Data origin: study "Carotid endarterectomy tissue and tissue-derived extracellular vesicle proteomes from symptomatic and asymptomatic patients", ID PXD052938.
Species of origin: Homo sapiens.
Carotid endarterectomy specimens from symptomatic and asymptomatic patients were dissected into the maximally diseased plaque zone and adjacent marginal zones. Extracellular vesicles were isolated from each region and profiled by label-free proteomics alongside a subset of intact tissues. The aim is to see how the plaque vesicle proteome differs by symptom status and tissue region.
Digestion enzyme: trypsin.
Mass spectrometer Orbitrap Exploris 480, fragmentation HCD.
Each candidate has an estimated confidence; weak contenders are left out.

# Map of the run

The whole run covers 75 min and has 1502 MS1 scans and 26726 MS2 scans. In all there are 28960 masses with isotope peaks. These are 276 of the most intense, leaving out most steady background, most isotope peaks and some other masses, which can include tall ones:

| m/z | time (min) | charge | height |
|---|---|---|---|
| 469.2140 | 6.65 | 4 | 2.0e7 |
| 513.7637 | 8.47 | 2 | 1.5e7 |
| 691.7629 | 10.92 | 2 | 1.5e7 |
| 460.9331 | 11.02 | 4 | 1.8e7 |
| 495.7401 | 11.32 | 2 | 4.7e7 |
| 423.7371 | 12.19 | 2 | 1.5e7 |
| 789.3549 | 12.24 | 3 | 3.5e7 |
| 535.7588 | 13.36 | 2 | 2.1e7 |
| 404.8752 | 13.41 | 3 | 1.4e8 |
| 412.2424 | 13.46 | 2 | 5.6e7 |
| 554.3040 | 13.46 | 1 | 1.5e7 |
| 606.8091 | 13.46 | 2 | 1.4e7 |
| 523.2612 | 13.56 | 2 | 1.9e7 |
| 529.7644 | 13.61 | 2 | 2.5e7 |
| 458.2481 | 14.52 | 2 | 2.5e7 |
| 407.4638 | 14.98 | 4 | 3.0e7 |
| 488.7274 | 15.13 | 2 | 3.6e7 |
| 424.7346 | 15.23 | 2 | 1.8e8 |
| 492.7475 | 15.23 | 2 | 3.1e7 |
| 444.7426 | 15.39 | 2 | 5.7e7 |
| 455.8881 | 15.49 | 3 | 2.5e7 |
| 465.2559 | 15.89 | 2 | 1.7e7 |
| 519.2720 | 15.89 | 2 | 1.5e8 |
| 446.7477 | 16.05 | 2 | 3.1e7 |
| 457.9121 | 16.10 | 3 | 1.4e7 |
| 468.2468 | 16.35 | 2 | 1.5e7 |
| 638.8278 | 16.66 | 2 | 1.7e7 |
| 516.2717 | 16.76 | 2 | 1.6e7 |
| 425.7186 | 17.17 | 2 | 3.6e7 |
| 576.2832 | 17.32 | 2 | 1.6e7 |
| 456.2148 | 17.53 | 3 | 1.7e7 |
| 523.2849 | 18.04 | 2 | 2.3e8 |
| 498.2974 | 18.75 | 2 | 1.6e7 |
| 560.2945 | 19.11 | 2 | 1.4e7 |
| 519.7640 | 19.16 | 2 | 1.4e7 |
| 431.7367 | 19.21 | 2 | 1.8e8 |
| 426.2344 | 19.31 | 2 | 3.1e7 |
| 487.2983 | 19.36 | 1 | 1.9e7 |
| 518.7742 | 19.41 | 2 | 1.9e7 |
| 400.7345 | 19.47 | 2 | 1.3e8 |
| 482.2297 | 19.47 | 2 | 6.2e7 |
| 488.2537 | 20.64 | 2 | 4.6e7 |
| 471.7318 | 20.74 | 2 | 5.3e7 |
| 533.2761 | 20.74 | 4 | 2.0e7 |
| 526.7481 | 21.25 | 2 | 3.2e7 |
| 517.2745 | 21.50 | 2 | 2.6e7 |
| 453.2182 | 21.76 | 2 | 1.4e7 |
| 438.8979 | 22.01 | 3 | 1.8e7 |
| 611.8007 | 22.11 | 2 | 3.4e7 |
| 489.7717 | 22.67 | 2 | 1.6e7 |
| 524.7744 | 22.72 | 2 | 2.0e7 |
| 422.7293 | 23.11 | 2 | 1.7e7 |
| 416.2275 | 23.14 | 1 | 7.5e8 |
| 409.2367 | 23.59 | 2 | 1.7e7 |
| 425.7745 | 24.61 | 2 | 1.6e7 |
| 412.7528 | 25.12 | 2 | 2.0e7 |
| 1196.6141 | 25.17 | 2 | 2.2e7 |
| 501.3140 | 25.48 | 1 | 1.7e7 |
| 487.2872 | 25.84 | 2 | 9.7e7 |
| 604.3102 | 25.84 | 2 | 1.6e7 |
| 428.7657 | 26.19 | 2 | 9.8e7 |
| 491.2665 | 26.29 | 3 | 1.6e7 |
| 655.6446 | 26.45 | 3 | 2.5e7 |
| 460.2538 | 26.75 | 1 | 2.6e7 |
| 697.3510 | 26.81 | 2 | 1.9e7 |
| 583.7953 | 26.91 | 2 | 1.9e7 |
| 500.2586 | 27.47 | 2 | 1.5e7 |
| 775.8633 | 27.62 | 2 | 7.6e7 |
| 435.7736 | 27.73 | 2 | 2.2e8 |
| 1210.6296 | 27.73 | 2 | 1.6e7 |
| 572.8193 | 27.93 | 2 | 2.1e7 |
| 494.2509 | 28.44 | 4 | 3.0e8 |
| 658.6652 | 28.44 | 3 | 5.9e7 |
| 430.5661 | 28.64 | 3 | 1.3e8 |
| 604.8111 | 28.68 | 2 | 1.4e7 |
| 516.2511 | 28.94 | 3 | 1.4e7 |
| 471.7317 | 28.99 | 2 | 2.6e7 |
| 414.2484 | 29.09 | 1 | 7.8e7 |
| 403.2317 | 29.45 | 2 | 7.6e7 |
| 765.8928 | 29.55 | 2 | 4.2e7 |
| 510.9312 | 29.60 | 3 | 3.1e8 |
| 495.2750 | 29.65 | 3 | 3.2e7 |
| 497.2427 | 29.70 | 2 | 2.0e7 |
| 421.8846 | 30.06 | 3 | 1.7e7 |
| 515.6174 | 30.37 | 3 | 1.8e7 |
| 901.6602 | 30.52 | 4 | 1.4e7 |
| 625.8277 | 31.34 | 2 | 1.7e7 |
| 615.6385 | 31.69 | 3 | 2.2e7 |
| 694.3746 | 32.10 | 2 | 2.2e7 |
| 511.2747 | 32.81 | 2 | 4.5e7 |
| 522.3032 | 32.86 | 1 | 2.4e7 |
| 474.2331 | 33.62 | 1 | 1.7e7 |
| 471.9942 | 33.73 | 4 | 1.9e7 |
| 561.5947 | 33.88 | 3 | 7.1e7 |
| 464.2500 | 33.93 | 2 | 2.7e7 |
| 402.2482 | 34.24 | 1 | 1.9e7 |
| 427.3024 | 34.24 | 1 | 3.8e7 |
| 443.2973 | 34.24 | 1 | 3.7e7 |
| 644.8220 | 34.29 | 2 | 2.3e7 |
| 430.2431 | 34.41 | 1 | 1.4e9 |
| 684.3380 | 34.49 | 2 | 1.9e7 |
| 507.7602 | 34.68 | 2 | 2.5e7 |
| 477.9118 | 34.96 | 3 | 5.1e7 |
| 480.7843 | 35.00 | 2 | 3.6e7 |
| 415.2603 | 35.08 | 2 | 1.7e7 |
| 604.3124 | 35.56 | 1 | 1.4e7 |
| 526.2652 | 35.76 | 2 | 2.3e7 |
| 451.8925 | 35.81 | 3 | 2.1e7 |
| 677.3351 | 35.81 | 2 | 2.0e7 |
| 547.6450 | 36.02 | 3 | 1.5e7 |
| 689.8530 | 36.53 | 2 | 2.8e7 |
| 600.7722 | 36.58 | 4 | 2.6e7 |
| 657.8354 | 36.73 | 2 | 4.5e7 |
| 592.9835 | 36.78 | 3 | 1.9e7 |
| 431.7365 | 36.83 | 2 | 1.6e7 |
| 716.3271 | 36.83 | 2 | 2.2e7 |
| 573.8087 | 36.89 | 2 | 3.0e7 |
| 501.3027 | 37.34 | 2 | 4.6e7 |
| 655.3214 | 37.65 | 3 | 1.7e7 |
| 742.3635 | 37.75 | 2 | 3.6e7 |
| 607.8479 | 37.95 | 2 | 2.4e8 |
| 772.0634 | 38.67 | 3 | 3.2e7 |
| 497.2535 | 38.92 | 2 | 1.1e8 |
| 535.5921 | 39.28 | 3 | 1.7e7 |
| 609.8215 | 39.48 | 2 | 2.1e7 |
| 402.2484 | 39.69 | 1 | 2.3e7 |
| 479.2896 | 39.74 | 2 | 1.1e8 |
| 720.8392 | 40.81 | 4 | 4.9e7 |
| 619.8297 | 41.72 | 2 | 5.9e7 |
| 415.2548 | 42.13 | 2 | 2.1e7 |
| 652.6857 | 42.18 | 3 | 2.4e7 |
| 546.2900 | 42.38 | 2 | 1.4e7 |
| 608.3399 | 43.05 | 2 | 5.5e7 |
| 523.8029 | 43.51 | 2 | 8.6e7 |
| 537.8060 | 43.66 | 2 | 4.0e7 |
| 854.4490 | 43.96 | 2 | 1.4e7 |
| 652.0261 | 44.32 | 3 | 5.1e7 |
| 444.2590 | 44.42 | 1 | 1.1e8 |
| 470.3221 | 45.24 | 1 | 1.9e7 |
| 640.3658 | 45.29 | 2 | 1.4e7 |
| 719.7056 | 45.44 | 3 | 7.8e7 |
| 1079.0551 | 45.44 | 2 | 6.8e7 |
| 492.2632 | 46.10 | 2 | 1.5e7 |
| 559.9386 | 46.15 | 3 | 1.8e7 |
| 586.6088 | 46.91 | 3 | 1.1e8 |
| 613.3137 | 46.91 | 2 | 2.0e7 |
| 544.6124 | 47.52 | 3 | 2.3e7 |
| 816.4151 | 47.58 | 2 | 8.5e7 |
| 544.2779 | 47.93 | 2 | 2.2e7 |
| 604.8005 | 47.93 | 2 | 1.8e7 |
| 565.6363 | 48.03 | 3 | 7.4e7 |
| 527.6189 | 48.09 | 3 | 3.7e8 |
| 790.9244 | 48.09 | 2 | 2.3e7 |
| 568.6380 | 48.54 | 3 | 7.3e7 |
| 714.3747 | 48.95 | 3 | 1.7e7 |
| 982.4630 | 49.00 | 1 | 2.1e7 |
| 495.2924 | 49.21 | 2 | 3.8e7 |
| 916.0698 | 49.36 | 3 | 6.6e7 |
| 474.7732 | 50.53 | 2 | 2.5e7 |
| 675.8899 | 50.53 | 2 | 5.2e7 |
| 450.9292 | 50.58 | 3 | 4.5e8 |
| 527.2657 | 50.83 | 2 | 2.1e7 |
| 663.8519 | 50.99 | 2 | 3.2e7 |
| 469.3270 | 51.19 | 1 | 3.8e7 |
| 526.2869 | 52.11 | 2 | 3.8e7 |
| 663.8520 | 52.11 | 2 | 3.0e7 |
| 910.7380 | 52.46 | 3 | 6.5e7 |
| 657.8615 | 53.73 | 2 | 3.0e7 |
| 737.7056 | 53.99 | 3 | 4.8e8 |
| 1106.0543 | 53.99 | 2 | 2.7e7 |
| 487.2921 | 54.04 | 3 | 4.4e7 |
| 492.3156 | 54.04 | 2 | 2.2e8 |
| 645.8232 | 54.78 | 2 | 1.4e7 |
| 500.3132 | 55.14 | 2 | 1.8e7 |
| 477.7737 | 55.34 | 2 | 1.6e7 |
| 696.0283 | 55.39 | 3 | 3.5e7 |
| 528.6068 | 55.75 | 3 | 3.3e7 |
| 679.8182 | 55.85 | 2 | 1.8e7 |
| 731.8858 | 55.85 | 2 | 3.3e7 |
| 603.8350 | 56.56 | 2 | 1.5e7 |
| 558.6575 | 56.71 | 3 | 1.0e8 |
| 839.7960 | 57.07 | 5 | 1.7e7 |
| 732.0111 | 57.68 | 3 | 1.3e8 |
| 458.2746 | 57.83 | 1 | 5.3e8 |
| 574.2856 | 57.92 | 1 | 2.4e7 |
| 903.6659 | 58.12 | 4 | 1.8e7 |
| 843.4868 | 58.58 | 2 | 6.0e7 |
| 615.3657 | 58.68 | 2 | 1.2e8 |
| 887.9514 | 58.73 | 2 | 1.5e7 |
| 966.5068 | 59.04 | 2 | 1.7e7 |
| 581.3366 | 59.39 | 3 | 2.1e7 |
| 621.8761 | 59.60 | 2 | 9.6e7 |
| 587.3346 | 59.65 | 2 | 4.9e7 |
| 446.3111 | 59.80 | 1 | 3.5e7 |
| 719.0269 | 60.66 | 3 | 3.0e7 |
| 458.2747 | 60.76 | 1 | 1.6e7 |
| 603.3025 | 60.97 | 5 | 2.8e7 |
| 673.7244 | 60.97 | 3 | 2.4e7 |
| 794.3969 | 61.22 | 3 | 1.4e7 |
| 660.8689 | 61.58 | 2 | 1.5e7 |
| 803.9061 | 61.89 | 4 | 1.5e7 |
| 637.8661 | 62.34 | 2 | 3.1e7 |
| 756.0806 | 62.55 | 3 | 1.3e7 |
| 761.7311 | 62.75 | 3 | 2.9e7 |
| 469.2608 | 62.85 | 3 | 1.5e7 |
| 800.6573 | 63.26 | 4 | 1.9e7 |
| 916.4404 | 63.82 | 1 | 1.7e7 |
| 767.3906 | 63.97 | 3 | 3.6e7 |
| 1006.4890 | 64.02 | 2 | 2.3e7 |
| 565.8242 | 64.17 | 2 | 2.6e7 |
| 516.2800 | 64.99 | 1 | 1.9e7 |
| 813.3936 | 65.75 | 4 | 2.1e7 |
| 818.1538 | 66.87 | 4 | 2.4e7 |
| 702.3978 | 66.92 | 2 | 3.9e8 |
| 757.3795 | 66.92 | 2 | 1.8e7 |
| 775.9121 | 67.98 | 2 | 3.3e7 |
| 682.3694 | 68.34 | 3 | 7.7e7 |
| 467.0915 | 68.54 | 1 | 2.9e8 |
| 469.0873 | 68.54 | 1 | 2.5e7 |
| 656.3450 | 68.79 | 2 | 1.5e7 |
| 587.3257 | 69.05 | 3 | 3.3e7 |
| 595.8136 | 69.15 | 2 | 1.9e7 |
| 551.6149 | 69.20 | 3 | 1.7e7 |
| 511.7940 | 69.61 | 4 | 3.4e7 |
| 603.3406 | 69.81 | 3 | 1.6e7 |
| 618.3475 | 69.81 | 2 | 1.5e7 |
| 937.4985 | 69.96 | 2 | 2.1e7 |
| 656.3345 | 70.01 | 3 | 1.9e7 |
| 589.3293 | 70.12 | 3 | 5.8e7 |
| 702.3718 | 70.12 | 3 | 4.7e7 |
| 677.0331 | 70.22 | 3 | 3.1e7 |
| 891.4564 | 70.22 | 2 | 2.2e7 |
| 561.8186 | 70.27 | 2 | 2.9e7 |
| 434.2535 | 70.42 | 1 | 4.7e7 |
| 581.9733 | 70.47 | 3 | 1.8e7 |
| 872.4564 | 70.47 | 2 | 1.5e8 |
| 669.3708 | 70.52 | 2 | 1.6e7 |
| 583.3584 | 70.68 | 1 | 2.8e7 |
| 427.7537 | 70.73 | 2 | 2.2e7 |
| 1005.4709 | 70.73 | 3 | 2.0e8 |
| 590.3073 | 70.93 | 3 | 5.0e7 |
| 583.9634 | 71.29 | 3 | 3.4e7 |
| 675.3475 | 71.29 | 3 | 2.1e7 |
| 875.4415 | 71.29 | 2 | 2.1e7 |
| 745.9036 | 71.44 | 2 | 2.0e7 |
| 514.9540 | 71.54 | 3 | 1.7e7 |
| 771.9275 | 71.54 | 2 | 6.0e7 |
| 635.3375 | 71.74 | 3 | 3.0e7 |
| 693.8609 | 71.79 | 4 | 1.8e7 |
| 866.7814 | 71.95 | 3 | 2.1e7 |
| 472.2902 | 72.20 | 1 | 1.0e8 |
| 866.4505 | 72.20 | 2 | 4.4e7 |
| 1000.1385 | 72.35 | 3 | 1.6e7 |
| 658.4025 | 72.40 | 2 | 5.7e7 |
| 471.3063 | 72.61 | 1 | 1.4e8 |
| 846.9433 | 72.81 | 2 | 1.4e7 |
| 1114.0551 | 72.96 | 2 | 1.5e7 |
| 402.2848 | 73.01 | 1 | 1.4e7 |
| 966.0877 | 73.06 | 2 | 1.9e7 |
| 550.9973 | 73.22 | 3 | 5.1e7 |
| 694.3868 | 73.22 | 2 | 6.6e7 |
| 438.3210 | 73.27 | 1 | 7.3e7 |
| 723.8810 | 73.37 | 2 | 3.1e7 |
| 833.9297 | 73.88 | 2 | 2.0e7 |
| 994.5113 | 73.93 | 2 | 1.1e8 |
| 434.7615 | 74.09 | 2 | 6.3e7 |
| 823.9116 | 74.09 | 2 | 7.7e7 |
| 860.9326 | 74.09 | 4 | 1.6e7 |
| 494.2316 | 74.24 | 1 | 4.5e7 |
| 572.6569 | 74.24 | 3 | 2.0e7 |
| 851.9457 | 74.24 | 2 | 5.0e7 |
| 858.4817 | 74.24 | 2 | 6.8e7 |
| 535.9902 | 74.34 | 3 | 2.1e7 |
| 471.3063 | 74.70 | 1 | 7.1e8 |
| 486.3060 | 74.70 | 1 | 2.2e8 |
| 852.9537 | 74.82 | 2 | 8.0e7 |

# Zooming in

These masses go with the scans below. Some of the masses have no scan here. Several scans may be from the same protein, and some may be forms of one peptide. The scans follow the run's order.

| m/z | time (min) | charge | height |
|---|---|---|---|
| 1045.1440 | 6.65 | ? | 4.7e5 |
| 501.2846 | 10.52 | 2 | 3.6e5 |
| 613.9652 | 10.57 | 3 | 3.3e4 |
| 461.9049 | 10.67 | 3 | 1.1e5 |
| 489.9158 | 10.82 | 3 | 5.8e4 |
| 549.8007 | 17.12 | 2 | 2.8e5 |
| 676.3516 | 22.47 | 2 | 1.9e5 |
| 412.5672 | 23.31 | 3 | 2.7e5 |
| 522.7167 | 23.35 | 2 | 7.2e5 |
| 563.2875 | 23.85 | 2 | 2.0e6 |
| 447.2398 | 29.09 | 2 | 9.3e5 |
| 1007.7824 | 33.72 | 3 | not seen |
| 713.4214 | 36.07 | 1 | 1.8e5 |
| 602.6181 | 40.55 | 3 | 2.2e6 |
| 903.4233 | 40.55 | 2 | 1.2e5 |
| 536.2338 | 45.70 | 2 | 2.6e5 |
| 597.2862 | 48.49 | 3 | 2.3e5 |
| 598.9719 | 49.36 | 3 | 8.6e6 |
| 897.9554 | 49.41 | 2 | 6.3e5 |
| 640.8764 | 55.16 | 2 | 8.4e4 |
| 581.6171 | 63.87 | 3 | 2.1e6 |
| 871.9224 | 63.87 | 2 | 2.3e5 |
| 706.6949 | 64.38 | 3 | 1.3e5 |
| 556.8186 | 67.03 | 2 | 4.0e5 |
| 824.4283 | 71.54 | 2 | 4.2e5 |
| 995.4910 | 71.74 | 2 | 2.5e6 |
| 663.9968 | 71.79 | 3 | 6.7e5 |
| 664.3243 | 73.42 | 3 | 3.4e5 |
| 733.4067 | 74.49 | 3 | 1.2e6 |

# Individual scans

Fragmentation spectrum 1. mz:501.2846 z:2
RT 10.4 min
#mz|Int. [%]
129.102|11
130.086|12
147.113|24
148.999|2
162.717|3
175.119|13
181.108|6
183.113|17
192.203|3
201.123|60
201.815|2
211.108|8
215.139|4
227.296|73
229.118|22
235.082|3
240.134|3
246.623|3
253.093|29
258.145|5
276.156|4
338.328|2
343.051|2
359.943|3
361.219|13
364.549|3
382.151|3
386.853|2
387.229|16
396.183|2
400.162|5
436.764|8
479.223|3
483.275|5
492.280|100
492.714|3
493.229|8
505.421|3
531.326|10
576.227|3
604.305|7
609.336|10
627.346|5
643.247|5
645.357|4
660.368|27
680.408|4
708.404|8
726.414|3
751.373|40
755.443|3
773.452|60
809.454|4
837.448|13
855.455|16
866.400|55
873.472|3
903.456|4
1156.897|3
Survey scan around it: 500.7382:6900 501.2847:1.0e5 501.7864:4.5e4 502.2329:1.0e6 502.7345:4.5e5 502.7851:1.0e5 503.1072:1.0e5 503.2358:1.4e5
Sequence: EVLERVEK - 0.99
Matched peaks:
129.10 y1-H2O
130.09 y1-NH3
147.11 y1
201.12 a2
211.11 b2-H2O
229.12 b2
258.15 y2-H2O
276.16 y2
387.23 y6^2
436.76 y7^2
492.28 parent-H2O^2
531.33 y4
609.34 b5-H2O
627.35 b5
660.37 y5
708.40 b6-H2O
726.41 b6
755.44 y6-H2O
773.45 y6
837.45 b7-H2O
855.46 b7
Probably mixed in: HDFQDSVR [z=2] - y1 175.12, b2 253.09, y3 361.22, b3 400.16, y5 604.31, b5 643.25, y6 751.37, y7 866.40

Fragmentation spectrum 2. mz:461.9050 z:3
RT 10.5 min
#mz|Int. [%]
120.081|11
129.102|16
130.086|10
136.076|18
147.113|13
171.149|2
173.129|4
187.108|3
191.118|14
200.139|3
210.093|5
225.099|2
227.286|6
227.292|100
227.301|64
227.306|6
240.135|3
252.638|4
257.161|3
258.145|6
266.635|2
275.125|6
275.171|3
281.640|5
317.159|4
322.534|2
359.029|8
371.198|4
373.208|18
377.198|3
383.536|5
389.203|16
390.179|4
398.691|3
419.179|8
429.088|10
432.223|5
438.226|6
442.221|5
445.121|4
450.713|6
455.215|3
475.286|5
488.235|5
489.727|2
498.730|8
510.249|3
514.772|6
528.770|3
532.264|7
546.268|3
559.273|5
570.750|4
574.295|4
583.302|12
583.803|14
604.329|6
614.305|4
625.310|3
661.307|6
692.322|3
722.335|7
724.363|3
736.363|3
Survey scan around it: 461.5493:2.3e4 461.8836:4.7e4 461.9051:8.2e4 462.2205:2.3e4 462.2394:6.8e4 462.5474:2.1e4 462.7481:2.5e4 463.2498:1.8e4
Sequence: AFHSSLHESIQK - 0.99
Matched peaks:
120.08 imm. F
129.10 y1-H2O
130.09 y1-NH3
147.11 y1
191.12 a2
257.16 y2-H2O
258.15 y2-NH3
275.17 y2
371.20 y6^2
389.20 y10^3
438.23 y11^3
455.22 b8^2
475.29 y4
489.73 b9-H2O^2
498.73 b9^2
514.77 y9^2
546.27 b10-H2O^2
574.30 y10-H2O^2
583.30 y10^2
583.80 y10^2 iso1
604.33 y5
625.31 b6-H2O
724.36 y6-NH3

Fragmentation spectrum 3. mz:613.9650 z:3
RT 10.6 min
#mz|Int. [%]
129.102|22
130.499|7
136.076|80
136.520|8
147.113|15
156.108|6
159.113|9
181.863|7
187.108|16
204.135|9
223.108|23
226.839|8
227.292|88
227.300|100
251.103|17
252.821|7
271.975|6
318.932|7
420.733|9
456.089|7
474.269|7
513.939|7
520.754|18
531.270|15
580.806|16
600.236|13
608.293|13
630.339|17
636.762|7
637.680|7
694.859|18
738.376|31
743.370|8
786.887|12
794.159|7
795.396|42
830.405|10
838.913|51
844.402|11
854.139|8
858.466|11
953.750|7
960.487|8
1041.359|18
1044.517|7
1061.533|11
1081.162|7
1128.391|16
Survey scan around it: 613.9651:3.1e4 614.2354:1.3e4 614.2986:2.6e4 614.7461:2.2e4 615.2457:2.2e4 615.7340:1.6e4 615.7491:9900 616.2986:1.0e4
Sequence: YSNSEVVTGSGRQEAQK - 0.99
Matched peaks:
129.10 y1-H2O
136.08 imm. Y
147.11 y1
223.11 a2
251.10 b2
531.27 y10^2
580.81 y11^2
608.29 parent-NH3^3
630.34 y12^2
694.86 y13^2
738.38 y14^2
786.89 y15-NH3^2
795.40 y15^2
830.41 y16-NH3^2
838.91 y16^2
960.49 y9
1061.53 y10

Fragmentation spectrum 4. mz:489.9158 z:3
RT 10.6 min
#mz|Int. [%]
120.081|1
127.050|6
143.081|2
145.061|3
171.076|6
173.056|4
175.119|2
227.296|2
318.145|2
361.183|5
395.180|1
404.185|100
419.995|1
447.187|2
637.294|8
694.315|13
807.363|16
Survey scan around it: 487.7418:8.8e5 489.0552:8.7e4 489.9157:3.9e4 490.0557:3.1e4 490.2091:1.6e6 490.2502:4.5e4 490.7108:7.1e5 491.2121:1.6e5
Sequence: no confident match

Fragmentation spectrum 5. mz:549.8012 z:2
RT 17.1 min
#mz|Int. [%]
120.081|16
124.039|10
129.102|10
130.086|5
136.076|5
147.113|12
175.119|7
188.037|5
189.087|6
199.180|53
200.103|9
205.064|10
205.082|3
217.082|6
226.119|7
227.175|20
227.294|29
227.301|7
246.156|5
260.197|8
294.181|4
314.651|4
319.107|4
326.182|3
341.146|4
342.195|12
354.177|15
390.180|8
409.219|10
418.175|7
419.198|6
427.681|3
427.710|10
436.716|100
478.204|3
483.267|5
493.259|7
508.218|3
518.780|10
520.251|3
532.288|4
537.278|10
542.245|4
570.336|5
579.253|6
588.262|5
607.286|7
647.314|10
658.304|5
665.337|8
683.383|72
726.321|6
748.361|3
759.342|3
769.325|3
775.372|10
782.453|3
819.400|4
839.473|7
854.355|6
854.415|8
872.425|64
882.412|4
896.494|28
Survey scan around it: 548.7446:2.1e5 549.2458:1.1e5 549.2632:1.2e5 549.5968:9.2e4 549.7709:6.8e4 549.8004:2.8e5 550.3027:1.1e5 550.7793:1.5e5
Sequence: ILPQDHTFK - 0.99
Matched peaks:
120.08 imm. F
129.10 y1-H2O
130.09 y1-NH3
147.11 y1
199.18 a2
226.12 int(PQ)
227.18 b2
294.18 y2
341.15 int(PQD)
427.71 y7-H2O^2
436.72 y7^2
478.20 int(PQDH)
493.26 y8^2
532.29 y4
579.25 int(PQDHT)
647.31 y5
726.32 int(PQDHTF)
775.37 y6
854.42 y7-H2O
872.43 y7

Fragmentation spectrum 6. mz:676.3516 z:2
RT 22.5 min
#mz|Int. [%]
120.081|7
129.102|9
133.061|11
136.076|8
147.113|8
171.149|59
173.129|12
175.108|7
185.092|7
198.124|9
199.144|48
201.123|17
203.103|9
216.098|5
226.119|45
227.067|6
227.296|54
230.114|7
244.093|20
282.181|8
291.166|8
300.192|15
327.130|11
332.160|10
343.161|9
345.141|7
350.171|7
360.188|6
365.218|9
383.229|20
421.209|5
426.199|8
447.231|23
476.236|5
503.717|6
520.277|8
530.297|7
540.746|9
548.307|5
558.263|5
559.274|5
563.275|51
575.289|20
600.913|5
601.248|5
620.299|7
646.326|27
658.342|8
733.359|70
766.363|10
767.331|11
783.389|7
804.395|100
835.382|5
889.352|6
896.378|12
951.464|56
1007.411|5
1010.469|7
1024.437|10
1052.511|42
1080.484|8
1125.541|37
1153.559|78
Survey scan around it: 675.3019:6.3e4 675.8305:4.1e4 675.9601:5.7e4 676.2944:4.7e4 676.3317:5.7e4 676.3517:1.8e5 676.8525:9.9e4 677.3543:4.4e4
Sequence: VVTTFASAQGTGGR - 0.99
Matched peaks:
120.08 imm. F
171.15 a2
173.13 int(VT-CO)
175.11 int(TT-CO)
185.09 int(TT-H2O)
199.14 b2
201.12 int(VT)
203.10 int(TT)
216.10 int(GTG)
230.11 int(ASA)
282.18 b3-H2O
300.19 b3
332.16 int(TTF-H2O)
350.17 int(TTF)
383.23 b4-H2O
421.21 int(TTFA)
447.23 y5
476.24 y10^2
530.30 b5-H2O
548.31 b5
558.26 y6-NH3
575.29 y6
646.33 y7
733.36 y8
804.40 y9
951.46 y10
1052.51 y11
1153.56 y12

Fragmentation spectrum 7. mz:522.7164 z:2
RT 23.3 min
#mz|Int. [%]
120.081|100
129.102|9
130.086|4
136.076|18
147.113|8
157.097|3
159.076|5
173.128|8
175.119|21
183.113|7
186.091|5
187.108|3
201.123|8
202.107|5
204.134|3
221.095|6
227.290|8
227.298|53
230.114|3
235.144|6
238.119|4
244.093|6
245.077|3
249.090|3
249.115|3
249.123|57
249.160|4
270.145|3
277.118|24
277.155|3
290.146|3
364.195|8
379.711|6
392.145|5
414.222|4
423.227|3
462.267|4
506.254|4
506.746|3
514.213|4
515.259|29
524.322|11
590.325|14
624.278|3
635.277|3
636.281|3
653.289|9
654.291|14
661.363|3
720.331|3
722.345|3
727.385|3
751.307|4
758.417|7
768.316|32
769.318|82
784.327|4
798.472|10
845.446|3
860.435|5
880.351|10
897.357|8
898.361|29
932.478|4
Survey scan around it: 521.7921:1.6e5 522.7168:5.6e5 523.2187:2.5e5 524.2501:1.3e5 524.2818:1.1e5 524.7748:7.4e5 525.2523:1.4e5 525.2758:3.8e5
Sequence: FEDESFDR - 0.98
Matched peaks:
120.08 imm. F
175.12 y1
249.12 a2
277.12 b2
290.15 y2
392.15 b3
635.28 y5-H2O
653.29 y5
768.32 y6
897.36 y7

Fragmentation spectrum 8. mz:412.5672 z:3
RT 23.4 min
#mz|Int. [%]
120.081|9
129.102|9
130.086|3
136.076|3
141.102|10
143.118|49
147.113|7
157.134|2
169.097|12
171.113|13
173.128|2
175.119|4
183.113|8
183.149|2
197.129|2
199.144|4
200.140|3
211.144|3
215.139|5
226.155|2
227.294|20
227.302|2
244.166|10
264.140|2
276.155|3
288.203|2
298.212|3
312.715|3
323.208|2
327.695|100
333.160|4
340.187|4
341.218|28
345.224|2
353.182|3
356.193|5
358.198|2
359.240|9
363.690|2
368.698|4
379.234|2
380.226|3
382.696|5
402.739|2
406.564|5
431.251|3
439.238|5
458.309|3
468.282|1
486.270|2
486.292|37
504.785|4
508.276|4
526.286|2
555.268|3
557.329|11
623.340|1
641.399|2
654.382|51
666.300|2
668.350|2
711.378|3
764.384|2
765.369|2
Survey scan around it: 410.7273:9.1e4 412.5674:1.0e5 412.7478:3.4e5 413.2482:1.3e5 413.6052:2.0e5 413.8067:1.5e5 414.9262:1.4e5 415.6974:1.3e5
Sequence: QVFGHNVIPPK - 0.99
Matched peaks:
120.08 imm. F
129.10 y1-H2O
130.09 y1-NH3
147.11 y1
171.11 y3^2
200.14 a2
226.16 y2-H2O
244.17 y2
323.21 y3-H2O
333.16 b6-H2O^2
341.22 y3
382.70 b7-H2O^2
402.74 y7^2
406.56 parent-H2O^3
431.25 y8^2
439.24 b8-H2O^2
504.79 y9^2
666.30 b6-NH3
764.38 b7-H2O
765.37 b7-NH3

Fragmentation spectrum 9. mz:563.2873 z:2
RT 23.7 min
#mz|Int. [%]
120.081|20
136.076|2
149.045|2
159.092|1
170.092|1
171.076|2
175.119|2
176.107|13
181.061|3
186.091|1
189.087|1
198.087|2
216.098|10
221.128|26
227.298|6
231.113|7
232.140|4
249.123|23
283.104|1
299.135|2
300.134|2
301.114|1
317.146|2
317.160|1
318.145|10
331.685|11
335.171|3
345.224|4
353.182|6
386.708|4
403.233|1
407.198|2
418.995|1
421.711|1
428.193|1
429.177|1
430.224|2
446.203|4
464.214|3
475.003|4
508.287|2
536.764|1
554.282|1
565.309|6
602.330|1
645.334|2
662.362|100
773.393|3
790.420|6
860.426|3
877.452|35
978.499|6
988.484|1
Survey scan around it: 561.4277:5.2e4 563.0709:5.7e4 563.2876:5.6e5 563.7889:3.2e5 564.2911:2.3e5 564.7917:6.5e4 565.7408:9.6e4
Sequence: FTSQPGYIGR - 0.99
Matched peaks:
120.08 imm. F
136.08 imm. Y
171.08 int(TS-H2O)
175.12 y1
189.09 int(TS)
198.09 int(SQ-H2O)
216.10 int(SQ)
221.13 a2
231.11 b2-H2O
232.14 y2
249.12 b2
299.14 int(TSQ-H2O)
317.15 int(TSQ)
318.15 b3-H2O
331.69 y6^2
345.22 y3
430.22 y8-H2O^2
446.20 b4-H2O
464.21 b4
508.29 y4
554.28 parent-H2O^2
565.31 y5
645.33 y6-NH3
662.36 y6
773.39 y7-NH3
790.42 y7
860.43 y8-NH3
877.45 y8
978.50 y9

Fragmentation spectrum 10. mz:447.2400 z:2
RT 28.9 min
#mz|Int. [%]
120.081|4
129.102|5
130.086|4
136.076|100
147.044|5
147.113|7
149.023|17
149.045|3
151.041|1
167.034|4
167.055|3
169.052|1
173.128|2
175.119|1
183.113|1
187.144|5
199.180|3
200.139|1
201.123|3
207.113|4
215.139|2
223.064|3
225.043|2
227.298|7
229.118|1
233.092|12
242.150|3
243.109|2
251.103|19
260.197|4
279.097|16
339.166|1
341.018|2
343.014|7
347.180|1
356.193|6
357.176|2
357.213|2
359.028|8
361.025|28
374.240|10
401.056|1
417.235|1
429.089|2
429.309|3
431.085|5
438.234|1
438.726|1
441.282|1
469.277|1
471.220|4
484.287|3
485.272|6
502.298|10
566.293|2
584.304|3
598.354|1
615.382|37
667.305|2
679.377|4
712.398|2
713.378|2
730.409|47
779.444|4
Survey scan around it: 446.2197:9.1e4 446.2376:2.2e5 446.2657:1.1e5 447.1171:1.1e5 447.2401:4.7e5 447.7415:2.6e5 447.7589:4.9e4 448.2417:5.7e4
Sequence: YDLQNLK - 0.99
Matched peaks:
129.10 y1-H2O
130.09 y1-NH3
136.08 imm. Y
147.11 y1
201.12 int(DL-CO)
229.12 int(DL)
242.15 int(LQ)
243.11 int(QN)
251.10 a2
260.20 y2
279.10 b2
356.19 int(LQN)
357.18 int(DLQ)
357.21 y3-NH3
374.24 y3
438.23 parent-H2O^2
438.73 parent-NH3^2
469.28 int(LQNL)
471.22 int(DLQN)
484.29 y4-H2O
485.27 y4-NH3
502.30 y4
598.35 y5-NH3
615.38 y5
712.40 y6-H2O
713.38 y6-NH3
730.41 y6

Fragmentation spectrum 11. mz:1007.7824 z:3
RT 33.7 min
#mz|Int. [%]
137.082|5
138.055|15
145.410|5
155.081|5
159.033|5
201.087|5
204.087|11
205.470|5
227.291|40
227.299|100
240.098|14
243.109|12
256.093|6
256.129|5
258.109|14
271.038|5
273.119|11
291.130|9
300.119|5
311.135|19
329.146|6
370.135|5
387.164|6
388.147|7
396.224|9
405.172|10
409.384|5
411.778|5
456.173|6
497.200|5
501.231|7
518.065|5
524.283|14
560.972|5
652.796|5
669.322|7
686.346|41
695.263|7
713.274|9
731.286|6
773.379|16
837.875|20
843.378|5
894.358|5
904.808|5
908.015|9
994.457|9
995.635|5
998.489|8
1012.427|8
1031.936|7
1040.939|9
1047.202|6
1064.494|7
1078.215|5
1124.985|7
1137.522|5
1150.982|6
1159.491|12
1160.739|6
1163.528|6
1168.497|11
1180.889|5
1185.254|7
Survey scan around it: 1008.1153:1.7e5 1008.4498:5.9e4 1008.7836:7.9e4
Sequence: EQAEGSEPTSGTEGPEHSVNGPASPALNQGS - 0.90
Matched peaks:
155.08 int(GP)
201.09 int(AE)
240.10 b2-H2O
243.11 int(NQ)
256.13 int(PAS)
258.11 b2
273.12 y3-H2O
291.13 y3
311.14 b3-H2O
329.15 b3
387.16 y4-H2O
388.15 y4-NH3
396.22 int(PALN)
405.17 y4
497.20 b5-H2O
501.23 y5-NH3
524.28 int(PALNQ)
669.32 y7-NH3
686.35 y7
713.27 b7-H2O
731.29 b7
773.38 y8
994.46 y21-H2O^2
998.49 y11
1012.43 b20^2
1031.94 b21-H2O^2
1040.94 b21^2
1124.99 b23^2
1137.52 y24-NH3^2
1159.49 b24-H2O^2
1168.50 b24^2

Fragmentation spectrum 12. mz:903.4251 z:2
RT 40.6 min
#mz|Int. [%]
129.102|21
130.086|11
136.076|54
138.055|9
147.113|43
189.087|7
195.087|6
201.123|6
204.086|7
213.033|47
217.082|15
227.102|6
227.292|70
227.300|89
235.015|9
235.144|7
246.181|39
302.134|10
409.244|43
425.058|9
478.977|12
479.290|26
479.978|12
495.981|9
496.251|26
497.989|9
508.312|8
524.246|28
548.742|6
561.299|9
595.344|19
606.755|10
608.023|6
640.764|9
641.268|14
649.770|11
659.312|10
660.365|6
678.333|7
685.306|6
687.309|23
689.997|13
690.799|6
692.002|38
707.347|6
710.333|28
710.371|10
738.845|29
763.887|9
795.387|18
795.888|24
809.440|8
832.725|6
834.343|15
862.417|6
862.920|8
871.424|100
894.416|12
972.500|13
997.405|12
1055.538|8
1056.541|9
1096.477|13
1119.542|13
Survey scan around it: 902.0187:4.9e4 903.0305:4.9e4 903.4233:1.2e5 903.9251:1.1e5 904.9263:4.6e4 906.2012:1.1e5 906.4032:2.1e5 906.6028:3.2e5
Sequence: SELGHYM[+15.9949]YVDSVYVK - 0.99
Matched peaks:
129.10 y1-H2O
130.09 y1-NH3
136.08 imm. Y
147.11 y1
189.09 a2
195.09 int(GH)
217.08 b2
246.18 y2
302.13 int(VDS)
409.24 y3
496.25 a5
508.31 y4
524.25 b5
548.74 b9^2
595.34 y5
640.76 b11-H2O^2
641.27 b11-H2O^2 iso1
649.77 b11^2
659.31 a6
678.33 y11-CH4SO^2
687.31 b6
710.33 y11^2
710.37 y6
738.85 y12^2
795.39 y13^2
795.89 y13^2 iso1
809.44 y7
834.34 b7
871.42 parent-CH4SO^2
894.42 parent-H2O^2
972.50 y8
997.41 b8
1055.54 y9-CH4SO
1056.54 y9-CH4SO iso1
1096.48 b9
1119.54 y9

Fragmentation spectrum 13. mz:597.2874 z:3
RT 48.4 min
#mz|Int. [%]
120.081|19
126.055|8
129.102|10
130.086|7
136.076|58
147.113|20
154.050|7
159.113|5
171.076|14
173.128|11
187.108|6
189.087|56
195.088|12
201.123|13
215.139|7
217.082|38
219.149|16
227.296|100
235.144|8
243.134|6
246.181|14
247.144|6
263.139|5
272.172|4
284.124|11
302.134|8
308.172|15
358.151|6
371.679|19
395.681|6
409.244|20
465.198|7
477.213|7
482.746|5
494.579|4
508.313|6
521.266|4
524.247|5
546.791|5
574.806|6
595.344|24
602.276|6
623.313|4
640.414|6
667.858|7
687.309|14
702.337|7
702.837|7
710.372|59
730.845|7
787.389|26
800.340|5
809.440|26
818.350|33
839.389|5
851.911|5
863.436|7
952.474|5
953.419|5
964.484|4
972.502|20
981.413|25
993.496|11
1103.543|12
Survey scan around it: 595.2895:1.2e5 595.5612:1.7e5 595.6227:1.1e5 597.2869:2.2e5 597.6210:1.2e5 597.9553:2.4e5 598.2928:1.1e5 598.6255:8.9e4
Compared with scan 12, the neutral mass is about 16.00 Da lighter. Shared peaks include that scan's y1, y2, y3, y4, y5, y6, y7 and y8. Shifted by that mass, divided by the ion's charge: scan 12's b7 to 818.35, b8 to 981.41, y9 to 1103.54, y11^2 to 702.34, y12^2 to 730.85.
Sequence: SELGHYMYVDSVYVK - 0.99
Matched peaks:
129.10 y1-H2O
130.09 y1-NH3
136.08 imm. Y
147.11 y1
159.11 int(SV-CO)
187.11 int(SV)
189.09 a2
195.09 int(GH)
215.14 int(EL-CO)
217.08 b2
235.14 int(YV-CO)
243.13 int(EL)
246.18 y2
263.14 int(YV)
284.12 int(VDS-H2O)
302.13 int(VDS)
308.17 int(LGH)
358.15 int(GHY)
409.24 y3
465.20 int(YVDS)
508.31 y4
524.25 b5
595.34 y5
687.31 b6
702.34 y11^2
702.84 y11^2 iso1
710.37 y6
730.85 y12^2
787.39 y13^2
800.34 b7-H2O
809.44 y7
818.35 b7
851.91 y14^2
953.42 a8
972.50 y8
981.41 b8
1103.54 y9

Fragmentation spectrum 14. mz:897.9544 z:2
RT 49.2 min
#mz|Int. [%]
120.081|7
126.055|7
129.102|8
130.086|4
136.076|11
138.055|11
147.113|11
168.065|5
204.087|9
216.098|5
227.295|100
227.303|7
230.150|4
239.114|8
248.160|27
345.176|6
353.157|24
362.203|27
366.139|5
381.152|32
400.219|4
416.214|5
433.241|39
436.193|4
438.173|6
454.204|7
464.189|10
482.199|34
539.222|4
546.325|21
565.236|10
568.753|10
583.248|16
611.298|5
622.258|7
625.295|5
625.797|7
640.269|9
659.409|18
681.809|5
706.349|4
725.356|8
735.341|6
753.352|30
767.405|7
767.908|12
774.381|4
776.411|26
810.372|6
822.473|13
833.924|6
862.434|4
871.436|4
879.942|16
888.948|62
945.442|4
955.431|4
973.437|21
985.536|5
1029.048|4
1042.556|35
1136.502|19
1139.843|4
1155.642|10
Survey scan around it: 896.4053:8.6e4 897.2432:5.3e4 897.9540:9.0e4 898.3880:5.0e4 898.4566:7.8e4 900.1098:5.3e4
Sequence: AGDHTTGLGYYLLANTK - 0.99
Matched peaks:
129.10 y1-H2O
130.09 y1-NH3
136.08 imm. Y
147.11 y1
216.10 a3
230.15 y2-H2O
239.11 int(HT)
248.16 y2
345.18 y3-NH3
353.16 a4
362.20 y3
381.15 b4
400.22 int(LANT)
416.21 y4-NH3
433.24 y4
454.20 a5
464.19 b5-H2O
482.20 b5
546.33 y5
565.24 b6-H2O
568.75 b11^2
583.25 b6
622.26 b7-H2O
625.30 b12^2
625.80 b12^2 iso1
640.27 b7
659.41 y6
725.36 a8
735.34 b8-H2O
753.35 b8
767.41 y14-H2O^2
767.91 y14-H2O^2 iso1
774.38 b15^2
776.41 y14^2
810.37 b9
822.47 y7
833.92 y15^2
862.43 y16^2
888.95 parent-H2O^2
945.44 a10
955.43 b10-H2O
973.44 b10
985.54 y8
1042.56 y9
1136.50 b11
1155.64 y10

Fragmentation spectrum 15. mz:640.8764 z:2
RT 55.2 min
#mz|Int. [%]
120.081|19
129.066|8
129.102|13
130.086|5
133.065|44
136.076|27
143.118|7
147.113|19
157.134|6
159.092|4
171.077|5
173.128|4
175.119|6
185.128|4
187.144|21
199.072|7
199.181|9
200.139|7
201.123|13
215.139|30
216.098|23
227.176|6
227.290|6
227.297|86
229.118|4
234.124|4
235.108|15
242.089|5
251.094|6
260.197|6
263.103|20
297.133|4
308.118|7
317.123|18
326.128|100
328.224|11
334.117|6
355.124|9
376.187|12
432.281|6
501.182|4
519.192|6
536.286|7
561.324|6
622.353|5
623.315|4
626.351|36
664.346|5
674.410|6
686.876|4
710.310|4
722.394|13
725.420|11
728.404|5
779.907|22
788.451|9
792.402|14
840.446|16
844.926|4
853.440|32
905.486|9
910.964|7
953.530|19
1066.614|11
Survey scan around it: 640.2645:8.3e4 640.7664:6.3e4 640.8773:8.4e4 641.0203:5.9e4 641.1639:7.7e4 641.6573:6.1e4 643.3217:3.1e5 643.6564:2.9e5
Sequence: TLILDVPPGVEK - 0.99
Matched peaks:
129.10 y1-H2O
130.09 y1-NH3
147.11 y1
187.14 a2
215.14 b2
328.22 b3
626.35 y6
725.42 y7
840.45 y8
953.53 y9
1066.61 y10
Probably mixed in: DFLLQQTM[+15.9949]LR [z=2] - y1 175.12, b2 263.10, b3 376.19, y4 536.29, y5 664.35, y6 792.40, y7 905.49

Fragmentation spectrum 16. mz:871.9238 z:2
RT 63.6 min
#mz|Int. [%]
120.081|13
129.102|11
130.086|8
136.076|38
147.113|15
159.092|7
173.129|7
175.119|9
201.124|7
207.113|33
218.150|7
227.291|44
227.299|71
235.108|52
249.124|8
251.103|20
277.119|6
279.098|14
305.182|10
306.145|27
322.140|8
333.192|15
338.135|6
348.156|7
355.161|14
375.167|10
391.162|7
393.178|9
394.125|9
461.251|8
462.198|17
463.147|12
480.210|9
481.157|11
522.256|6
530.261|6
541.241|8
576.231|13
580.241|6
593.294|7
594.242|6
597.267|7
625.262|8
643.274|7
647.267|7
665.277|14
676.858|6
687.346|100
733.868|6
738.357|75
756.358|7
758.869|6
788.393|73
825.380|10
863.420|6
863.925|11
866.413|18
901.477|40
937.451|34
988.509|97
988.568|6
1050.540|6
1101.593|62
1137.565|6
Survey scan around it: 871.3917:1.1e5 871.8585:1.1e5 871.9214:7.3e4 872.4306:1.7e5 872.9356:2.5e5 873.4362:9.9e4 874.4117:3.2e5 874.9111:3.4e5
Sequence: FEDESFDRLLWSAK - 0.90
Matched peaks:
120.08 imm. F
129.10 y1-H2O
130.09 y1-NH3
147.11 y1
159.09 imm. W
201.12 y2-NH3
218.15 y2
249.12 a2
277.12 b2
305.18 y3
733.87 y12^2

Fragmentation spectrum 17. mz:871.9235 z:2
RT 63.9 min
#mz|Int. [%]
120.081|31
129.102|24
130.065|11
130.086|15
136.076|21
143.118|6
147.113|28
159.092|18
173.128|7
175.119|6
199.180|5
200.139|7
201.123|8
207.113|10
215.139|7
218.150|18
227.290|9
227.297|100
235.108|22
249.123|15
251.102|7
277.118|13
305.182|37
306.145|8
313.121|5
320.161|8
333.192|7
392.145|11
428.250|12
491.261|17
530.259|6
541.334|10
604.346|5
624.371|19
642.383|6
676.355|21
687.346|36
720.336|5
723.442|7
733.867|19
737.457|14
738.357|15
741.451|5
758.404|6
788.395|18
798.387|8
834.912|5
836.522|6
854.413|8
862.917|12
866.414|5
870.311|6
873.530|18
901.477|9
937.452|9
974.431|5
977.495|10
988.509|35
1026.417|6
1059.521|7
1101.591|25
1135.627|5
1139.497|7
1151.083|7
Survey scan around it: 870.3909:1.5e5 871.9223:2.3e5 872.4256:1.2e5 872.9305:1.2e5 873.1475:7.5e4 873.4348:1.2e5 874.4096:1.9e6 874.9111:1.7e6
The same precursor as scan 16 and at about the same time. The peaks in common include that scan's b2, y1, y2, y3 and y12^2.
Sequence: FEDESFDRLLWSAK - 0.99
Matched peaks:
120.08 imm. F
129.10 y1-H2O
130.09 y1-NH3
147.11 y1
159.09 imm. W
200.14 y2-H2O
201.12 y2-NH3
218.15 y2
249.12 a2
277.12 b2
305.18 y3
392.15 b3
491.26 y4
604.35 y5
676.36 y11^2
733.87 y12^2
798.39 y13^2
862.92 parent-H2O^2
870.31 b7
873.53 y7
1026.42 b8
1135.63 y9
1139.50 b9

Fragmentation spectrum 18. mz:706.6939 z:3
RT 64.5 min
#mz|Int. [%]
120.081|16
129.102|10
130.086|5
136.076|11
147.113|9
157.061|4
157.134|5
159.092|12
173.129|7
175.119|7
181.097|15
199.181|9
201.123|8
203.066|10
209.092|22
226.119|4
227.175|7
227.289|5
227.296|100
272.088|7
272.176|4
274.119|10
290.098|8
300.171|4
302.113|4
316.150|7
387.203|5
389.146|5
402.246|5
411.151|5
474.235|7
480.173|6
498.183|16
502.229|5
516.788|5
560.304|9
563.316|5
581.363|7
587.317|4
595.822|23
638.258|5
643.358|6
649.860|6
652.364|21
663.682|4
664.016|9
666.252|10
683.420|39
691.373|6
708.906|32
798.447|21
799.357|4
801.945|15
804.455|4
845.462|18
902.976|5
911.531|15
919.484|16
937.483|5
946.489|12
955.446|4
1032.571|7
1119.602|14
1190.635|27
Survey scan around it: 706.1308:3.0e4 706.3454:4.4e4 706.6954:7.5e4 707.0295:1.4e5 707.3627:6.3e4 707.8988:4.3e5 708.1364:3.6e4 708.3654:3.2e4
Sequence: EPSDSWLIASLDLQNSSKK - 0.99
Matched peaks:
129.10 y1-H2O
130.09 y1-NH3
147.11 y1
159.09 imm. W
173.13 int(SL-CO)
199.18 int(LI-CO)
201.12 int(SL)
203.07 int(SD)
209.09 b2-H2O
227.18 int(LI)
272.09 int(SDS-H2O)
272.18 int(WL-CO)
274.12 int(SW)
290.10 int(SDS)
300.17 int(WL)
316.15 int(SLD)
387.20 int(SWL)
389.15 int(DSW)
411.15 b4-H2O
498.18 b5-H2O
502.23 int(DSWL)
516.79 y9^2
560.30 y10^2
563.32 y5
595.82 y11^2
643.36 y12-H2O^2
652.36 y12^2
663.68 y18^3
664.02 y18^3 iso1
691.37 y6
708.91 y13^2
801.95 y14^2
804.46 y7
845.46 y15^2
902.98 y16^2
919.48 y8
937.48 y17-H2O^2
946.49 y17^2
1032.57 y9
1119.60 y10
1190.64 y11

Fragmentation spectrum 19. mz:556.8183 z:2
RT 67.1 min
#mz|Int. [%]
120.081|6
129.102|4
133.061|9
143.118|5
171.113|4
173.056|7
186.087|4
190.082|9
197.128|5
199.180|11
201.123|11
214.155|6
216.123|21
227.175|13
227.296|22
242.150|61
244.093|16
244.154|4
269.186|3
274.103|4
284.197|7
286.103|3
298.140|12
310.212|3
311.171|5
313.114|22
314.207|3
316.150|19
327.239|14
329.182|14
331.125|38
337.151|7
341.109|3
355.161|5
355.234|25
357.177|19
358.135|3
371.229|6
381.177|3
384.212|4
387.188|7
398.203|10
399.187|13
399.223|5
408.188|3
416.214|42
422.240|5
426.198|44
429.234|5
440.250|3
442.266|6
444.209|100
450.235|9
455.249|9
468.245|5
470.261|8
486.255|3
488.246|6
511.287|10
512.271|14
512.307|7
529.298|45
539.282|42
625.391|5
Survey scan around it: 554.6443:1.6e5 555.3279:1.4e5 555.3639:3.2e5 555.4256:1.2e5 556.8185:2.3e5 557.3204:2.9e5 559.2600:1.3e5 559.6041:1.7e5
Sequence: ILIEGVLGQGN - 0.45
Matched peaks:
133.06 y1
173.06 y2-NH3
190.08 y2
199.18 a2
227.18 b2
358.14 y4-NH3
488.25 y5
625.39 b6

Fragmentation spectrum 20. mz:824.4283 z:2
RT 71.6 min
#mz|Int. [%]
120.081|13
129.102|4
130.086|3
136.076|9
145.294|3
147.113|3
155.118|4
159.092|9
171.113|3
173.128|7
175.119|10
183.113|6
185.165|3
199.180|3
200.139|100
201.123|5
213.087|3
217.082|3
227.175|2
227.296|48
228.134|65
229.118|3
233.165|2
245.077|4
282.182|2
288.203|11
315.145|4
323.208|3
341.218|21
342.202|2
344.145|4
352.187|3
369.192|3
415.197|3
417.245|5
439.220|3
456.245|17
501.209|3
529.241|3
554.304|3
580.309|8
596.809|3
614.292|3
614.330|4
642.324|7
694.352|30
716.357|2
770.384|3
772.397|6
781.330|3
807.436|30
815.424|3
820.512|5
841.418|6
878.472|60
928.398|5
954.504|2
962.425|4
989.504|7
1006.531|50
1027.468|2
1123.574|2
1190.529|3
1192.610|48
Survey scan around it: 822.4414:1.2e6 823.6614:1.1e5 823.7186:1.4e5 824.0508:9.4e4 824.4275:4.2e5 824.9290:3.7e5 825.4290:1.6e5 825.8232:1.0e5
Sequence: not identified

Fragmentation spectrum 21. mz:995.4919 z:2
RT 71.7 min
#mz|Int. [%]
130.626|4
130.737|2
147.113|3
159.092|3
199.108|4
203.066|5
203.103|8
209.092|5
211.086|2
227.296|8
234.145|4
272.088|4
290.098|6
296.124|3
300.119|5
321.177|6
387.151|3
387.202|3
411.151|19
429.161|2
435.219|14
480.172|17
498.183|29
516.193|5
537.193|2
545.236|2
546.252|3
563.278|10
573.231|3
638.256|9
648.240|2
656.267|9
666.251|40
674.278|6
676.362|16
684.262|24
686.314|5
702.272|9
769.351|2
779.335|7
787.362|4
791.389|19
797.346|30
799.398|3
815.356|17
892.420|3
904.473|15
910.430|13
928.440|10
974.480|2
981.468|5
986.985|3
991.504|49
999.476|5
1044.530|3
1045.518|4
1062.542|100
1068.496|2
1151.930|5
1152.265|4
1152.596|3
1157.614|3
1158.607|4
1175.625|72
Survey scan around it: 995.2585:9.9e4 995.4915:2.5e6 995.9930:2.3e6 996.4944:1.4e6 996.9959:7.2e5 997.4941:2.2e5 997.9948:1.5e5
Against scan 18, this peptide measures about 128.09 Da lighter. Shared peaks include scan 18's y1. Shifted by that mass: scan 18's y5 to 435.22 (y4 here), y6 to 563.28 (y5 here), y7 to 676.36 (y6 here), y8 to 791.39 (y7 here), y9 to 904.47 (y8 here).
Sequence: EPSDSWLIASLDLQNSSK - 0.99
Matched peaks:
147.11 y1
159.09 imm. W
199.11 a2
203.07 int(SD)
209.09 b2-H2O
234.15 y2
272.09 int(SDS-H2O)
290.10 int(SDS)
296.12 b3-H2O
300.12 int(PSD)
321.18 y3
387.15 int(PSDS)
387.20 int(SWL)
411.15 b4-H2O
429.16 b4
435.22 y4
498.18 b5-H2O
516.19 b5
546.25 y5-NH3
563.28 y5
573.23 int(PSDSW)
674.28 a6
676.36 y6
684.26 b6-H2O
686.31 int(PSDSWL)
702.27 b6
787.36 a7
791.39 y7
797.35 b7-H2O
815.36 b7
904.47 y8
910.43 b8-H2O
928.44 b8
974.48 y9-NH3
981.47 b9-H2O
986.99 parent-NH3^2
991.50 y9
999.48 b9
1044.53 y10-H2O
1045.52 y10-NH3
1062.54 y10
1068.50 b10-H2O
1157.61 y11-H2O
1158.61 y11-NH3
1175.63 y11

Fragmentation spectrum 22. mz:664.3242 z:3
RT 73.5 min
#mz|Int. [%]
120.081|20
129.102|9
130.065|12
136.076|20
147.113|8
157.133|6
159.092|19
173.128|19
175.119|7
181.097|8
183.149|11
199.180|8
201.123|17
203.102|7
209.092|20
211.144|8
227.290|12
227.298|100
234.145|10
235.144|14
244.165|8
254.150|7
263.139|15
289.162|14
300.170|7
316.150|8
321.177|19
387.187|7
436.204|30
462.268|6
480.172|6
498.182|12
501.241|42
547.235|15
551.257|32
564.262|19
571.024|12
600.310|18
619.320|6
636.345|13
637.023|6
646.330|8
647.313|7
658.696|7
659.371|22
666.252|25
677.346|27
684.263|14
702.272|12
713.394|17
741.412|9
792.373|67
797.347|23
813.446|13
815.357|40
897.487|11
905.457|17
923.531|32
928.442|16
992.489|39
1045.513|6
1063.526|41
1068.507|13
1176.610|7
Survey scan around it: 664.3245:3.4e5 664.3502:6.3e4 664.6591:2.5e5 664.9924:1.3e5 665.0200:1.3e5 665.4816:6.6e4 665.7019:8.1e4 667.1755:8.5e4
Relative to scan 21, this peptide measures about 0.98 Da heavier. Shared peaks include scan 21's b6, b7, b8, y1, y2 and y3. Moved by the same mass: scan 21's y4 to 436.20, y5 to 564.26, y6 to 677.35, y7 to 792.37, y8 to 905.46.
Sequence: EPSDSWLIASLDLQN[+0.9840]SSK - 0.99
Matched peaks:
129.10 y1-H2O
147.11 y1
159.09 imm. W
173.13 int(SL-CO)
201.12 int(SL)
209.09 b2-H2O
234.15 y2
300.17 int(WL)
316.15 int(SLD)
321.18 y3
387.19 int(ASLD)
436.20 y4
498.18 b5-H2O
547.24 y5-NH3
564.26 y5
636.35 y12-H2O^2
677.35 y6
684.26 b6-H2O
702.27 b6
792.37 y7
797.35 b7-H2O
815.36 b7
905.46 y8
928.44 b8
992.49 y9
1045.51 y10-H2O
1063.53 y10
1068.51 b10-H2O
1176.61 y11

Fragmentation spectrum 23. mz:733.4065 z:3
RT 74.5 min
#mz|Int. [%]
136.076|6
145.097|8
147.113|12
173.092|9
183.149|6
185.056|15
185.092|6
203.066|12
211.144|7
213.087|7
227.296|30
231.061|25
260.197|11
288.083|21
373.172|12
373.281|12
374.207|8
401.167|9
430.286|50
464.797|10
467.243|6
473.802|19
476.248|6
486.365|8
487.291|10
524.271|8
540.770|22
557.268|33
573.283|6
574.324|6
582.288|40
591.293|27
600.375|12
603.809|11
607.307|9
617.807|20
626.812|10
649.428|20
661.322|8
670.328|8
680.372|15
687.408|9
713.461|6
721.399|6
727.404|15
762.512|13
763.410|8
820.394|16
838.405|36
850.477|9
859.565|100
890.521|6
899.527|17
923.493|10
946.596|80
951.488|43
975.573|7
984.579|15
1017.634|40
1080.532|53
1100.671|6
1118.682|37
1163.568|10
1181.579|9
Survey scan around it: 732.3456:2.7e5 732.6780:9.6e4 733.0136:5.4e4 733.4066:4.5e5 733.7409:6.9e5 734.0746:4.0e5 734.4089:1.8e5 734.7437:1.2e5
Sequence: DN[+0.9840]GIRPPSLETASPLYLLLK - 0.98
Matched peaks:
136.08 imm. Y
145.10 int(TA-CO)
147.11 y1
173.09 int(TA)
183.15 int(PL-CO)
185.09 int(PS)
203.07 a2
211.14 int(PL)
231.06 b2
260.20 y2
288.08 b3
373.17 a4
373.28 y3
374.21 int(PLY)
401.17 b4
430.29 y7^2
464.80 y8-H2O^2
467.24 b9-H2O^2
473.80 y8^2
476.25 b9^2
486.37 y4
487.29 int(PLYL)
524.27 int(PPSLE)
540.77 b10^2
557.27 b5
582.29 b11-H2O^2
591.29 b11^2
600.38 int(PLYLL)
617.81 b12-H2O^2
626.81 b12^2
649.43 y5
661.32 b13-H2O^2
670.33 b13^2
713.46 int(PLYLLL)
727.40 parent-H2O^3
762.51 y6
820.39 b8-H2O
838.41 b8
859.57 y7
890.52 y16-H2O^2
899.53 y16^2
923.49 a9
946.60 y8
951.49 b9
975.57 y18-H2O^2
984.58 y18^2
1017.63 y9
1080.53 b10
1100.67 y10-H2O
1118.68 y10
1163.57 b11-H2O
1181.58 b11

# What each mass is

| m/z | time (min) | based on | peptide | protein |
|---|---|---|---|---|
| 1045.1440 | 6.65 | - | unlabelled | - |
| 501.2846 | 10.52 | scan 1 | EVLERVEK | EPB42 |
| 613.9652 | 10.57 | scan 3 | YSNSEVVTGSGRQEAQK | CYFIP1 |
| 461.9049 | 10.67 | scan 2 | AFHSSLHESIQK | ATP2B4 |
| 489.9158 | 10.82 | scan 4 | unlabelled | - |
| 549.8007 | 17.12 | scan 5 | ILPQDHTFK | MAMDC2 |
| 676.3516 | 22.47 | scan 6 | VVTTFASAQGTGGR | EPB42 |
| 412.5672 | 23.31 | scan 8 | QVFGHNVIPPK | ATP2B4 |
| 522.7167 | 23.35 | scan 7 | FEDESFDR | MAMDC2 |
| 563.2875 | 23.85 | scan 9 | FTSQPGYIGR | MAMDC2 |
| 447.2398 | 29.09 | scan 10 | YDLQNLK | PTPRC |
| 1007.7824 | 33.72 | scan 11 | EQAEGSEPTSGTEGPEHSVNGPASPALNQGS | PTPRC |
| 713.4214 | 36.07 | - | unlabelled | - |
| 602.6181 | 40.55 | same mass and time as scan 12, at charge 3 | SELGHYM[+15.9949]YVDSVYVK | MAMDC2 |
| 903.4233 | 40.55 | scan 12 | SELGHYM[+15.9949]YVDSVYVK | MAMDC2 |
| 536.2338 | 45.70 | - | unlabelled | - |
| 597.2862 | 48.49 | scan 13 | SELGHYMYVDSVYVK | MAMDC2 |
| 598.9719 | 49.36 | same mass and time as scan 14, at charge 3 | AGDHTTGLGYYLLANTK | MAMDC2 |
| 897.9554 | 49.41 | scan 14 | AGDHTTGLGYYLLANTK | MAMDC2 |
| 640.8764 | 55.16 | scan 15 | TLILDVPPGVEK | PTPRC |
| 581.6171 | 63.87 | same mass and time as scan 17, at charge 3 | FEDESFDRLLWSAK | MAMDC2 |
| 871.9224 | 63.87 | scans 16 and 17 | FEDESFDRLLWSAK | MAMDC2 |
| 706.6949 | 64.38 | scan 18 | EPSDSWLIASLDLQNSSKK | MAMDC2 |
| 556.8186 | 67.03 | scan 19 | ILIEGVLGQGN (only a guess) | MAMDC2, if the peptide is right |
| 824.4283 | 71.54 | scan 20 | unlabelled | - |
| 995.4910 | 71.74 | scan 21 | EPSDSWLIASLDLQNSSK | MAMDC2 |
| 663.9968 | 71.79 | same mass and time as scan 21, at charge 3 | EPSDSWLIASLDLQNSSK | MAMDC2 |
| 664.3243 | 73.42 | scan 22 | EPSDSWLIASLDLQN[+0.9840]SSK | MAMDC2 |
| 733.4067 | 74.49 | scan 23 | DN[+0.9840]GIRPPSLETASPLYLLLK | EPB42 |

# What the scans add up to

- Scans 1, 6 and 23: 3 peptides of Protein 4.2 (EPB42, P16452). These scans cover residues 288-301, 446-453 and 461-480 of its 691 residues.
- Scans 2 and 8: 2 peptides of Plasma membrane calcium-transporting ATPase 4 (ATP2B4, P23634). These scans cover residues 78-88 and 1145-1156 of its 1241 residues.
- Scans 5, 7, 9, 12, 13, 14, 16, 17, 18, 21 and 22: 8 peptides of MAM domain-containing protein 2 (MAMDC2, Q7Z304). These scans cover residues 106-138, 203-226 and 372-398 of its 686 residues. Scan 19 may belong here too.
- Scans 10, 11 and 15: 3 peptides of Receptor-type tyrosine-protein phosphatase C (PTPRC, P08575). These scans cover residues 294-305, 444-450 and 1276-1306 of its 1306 residues.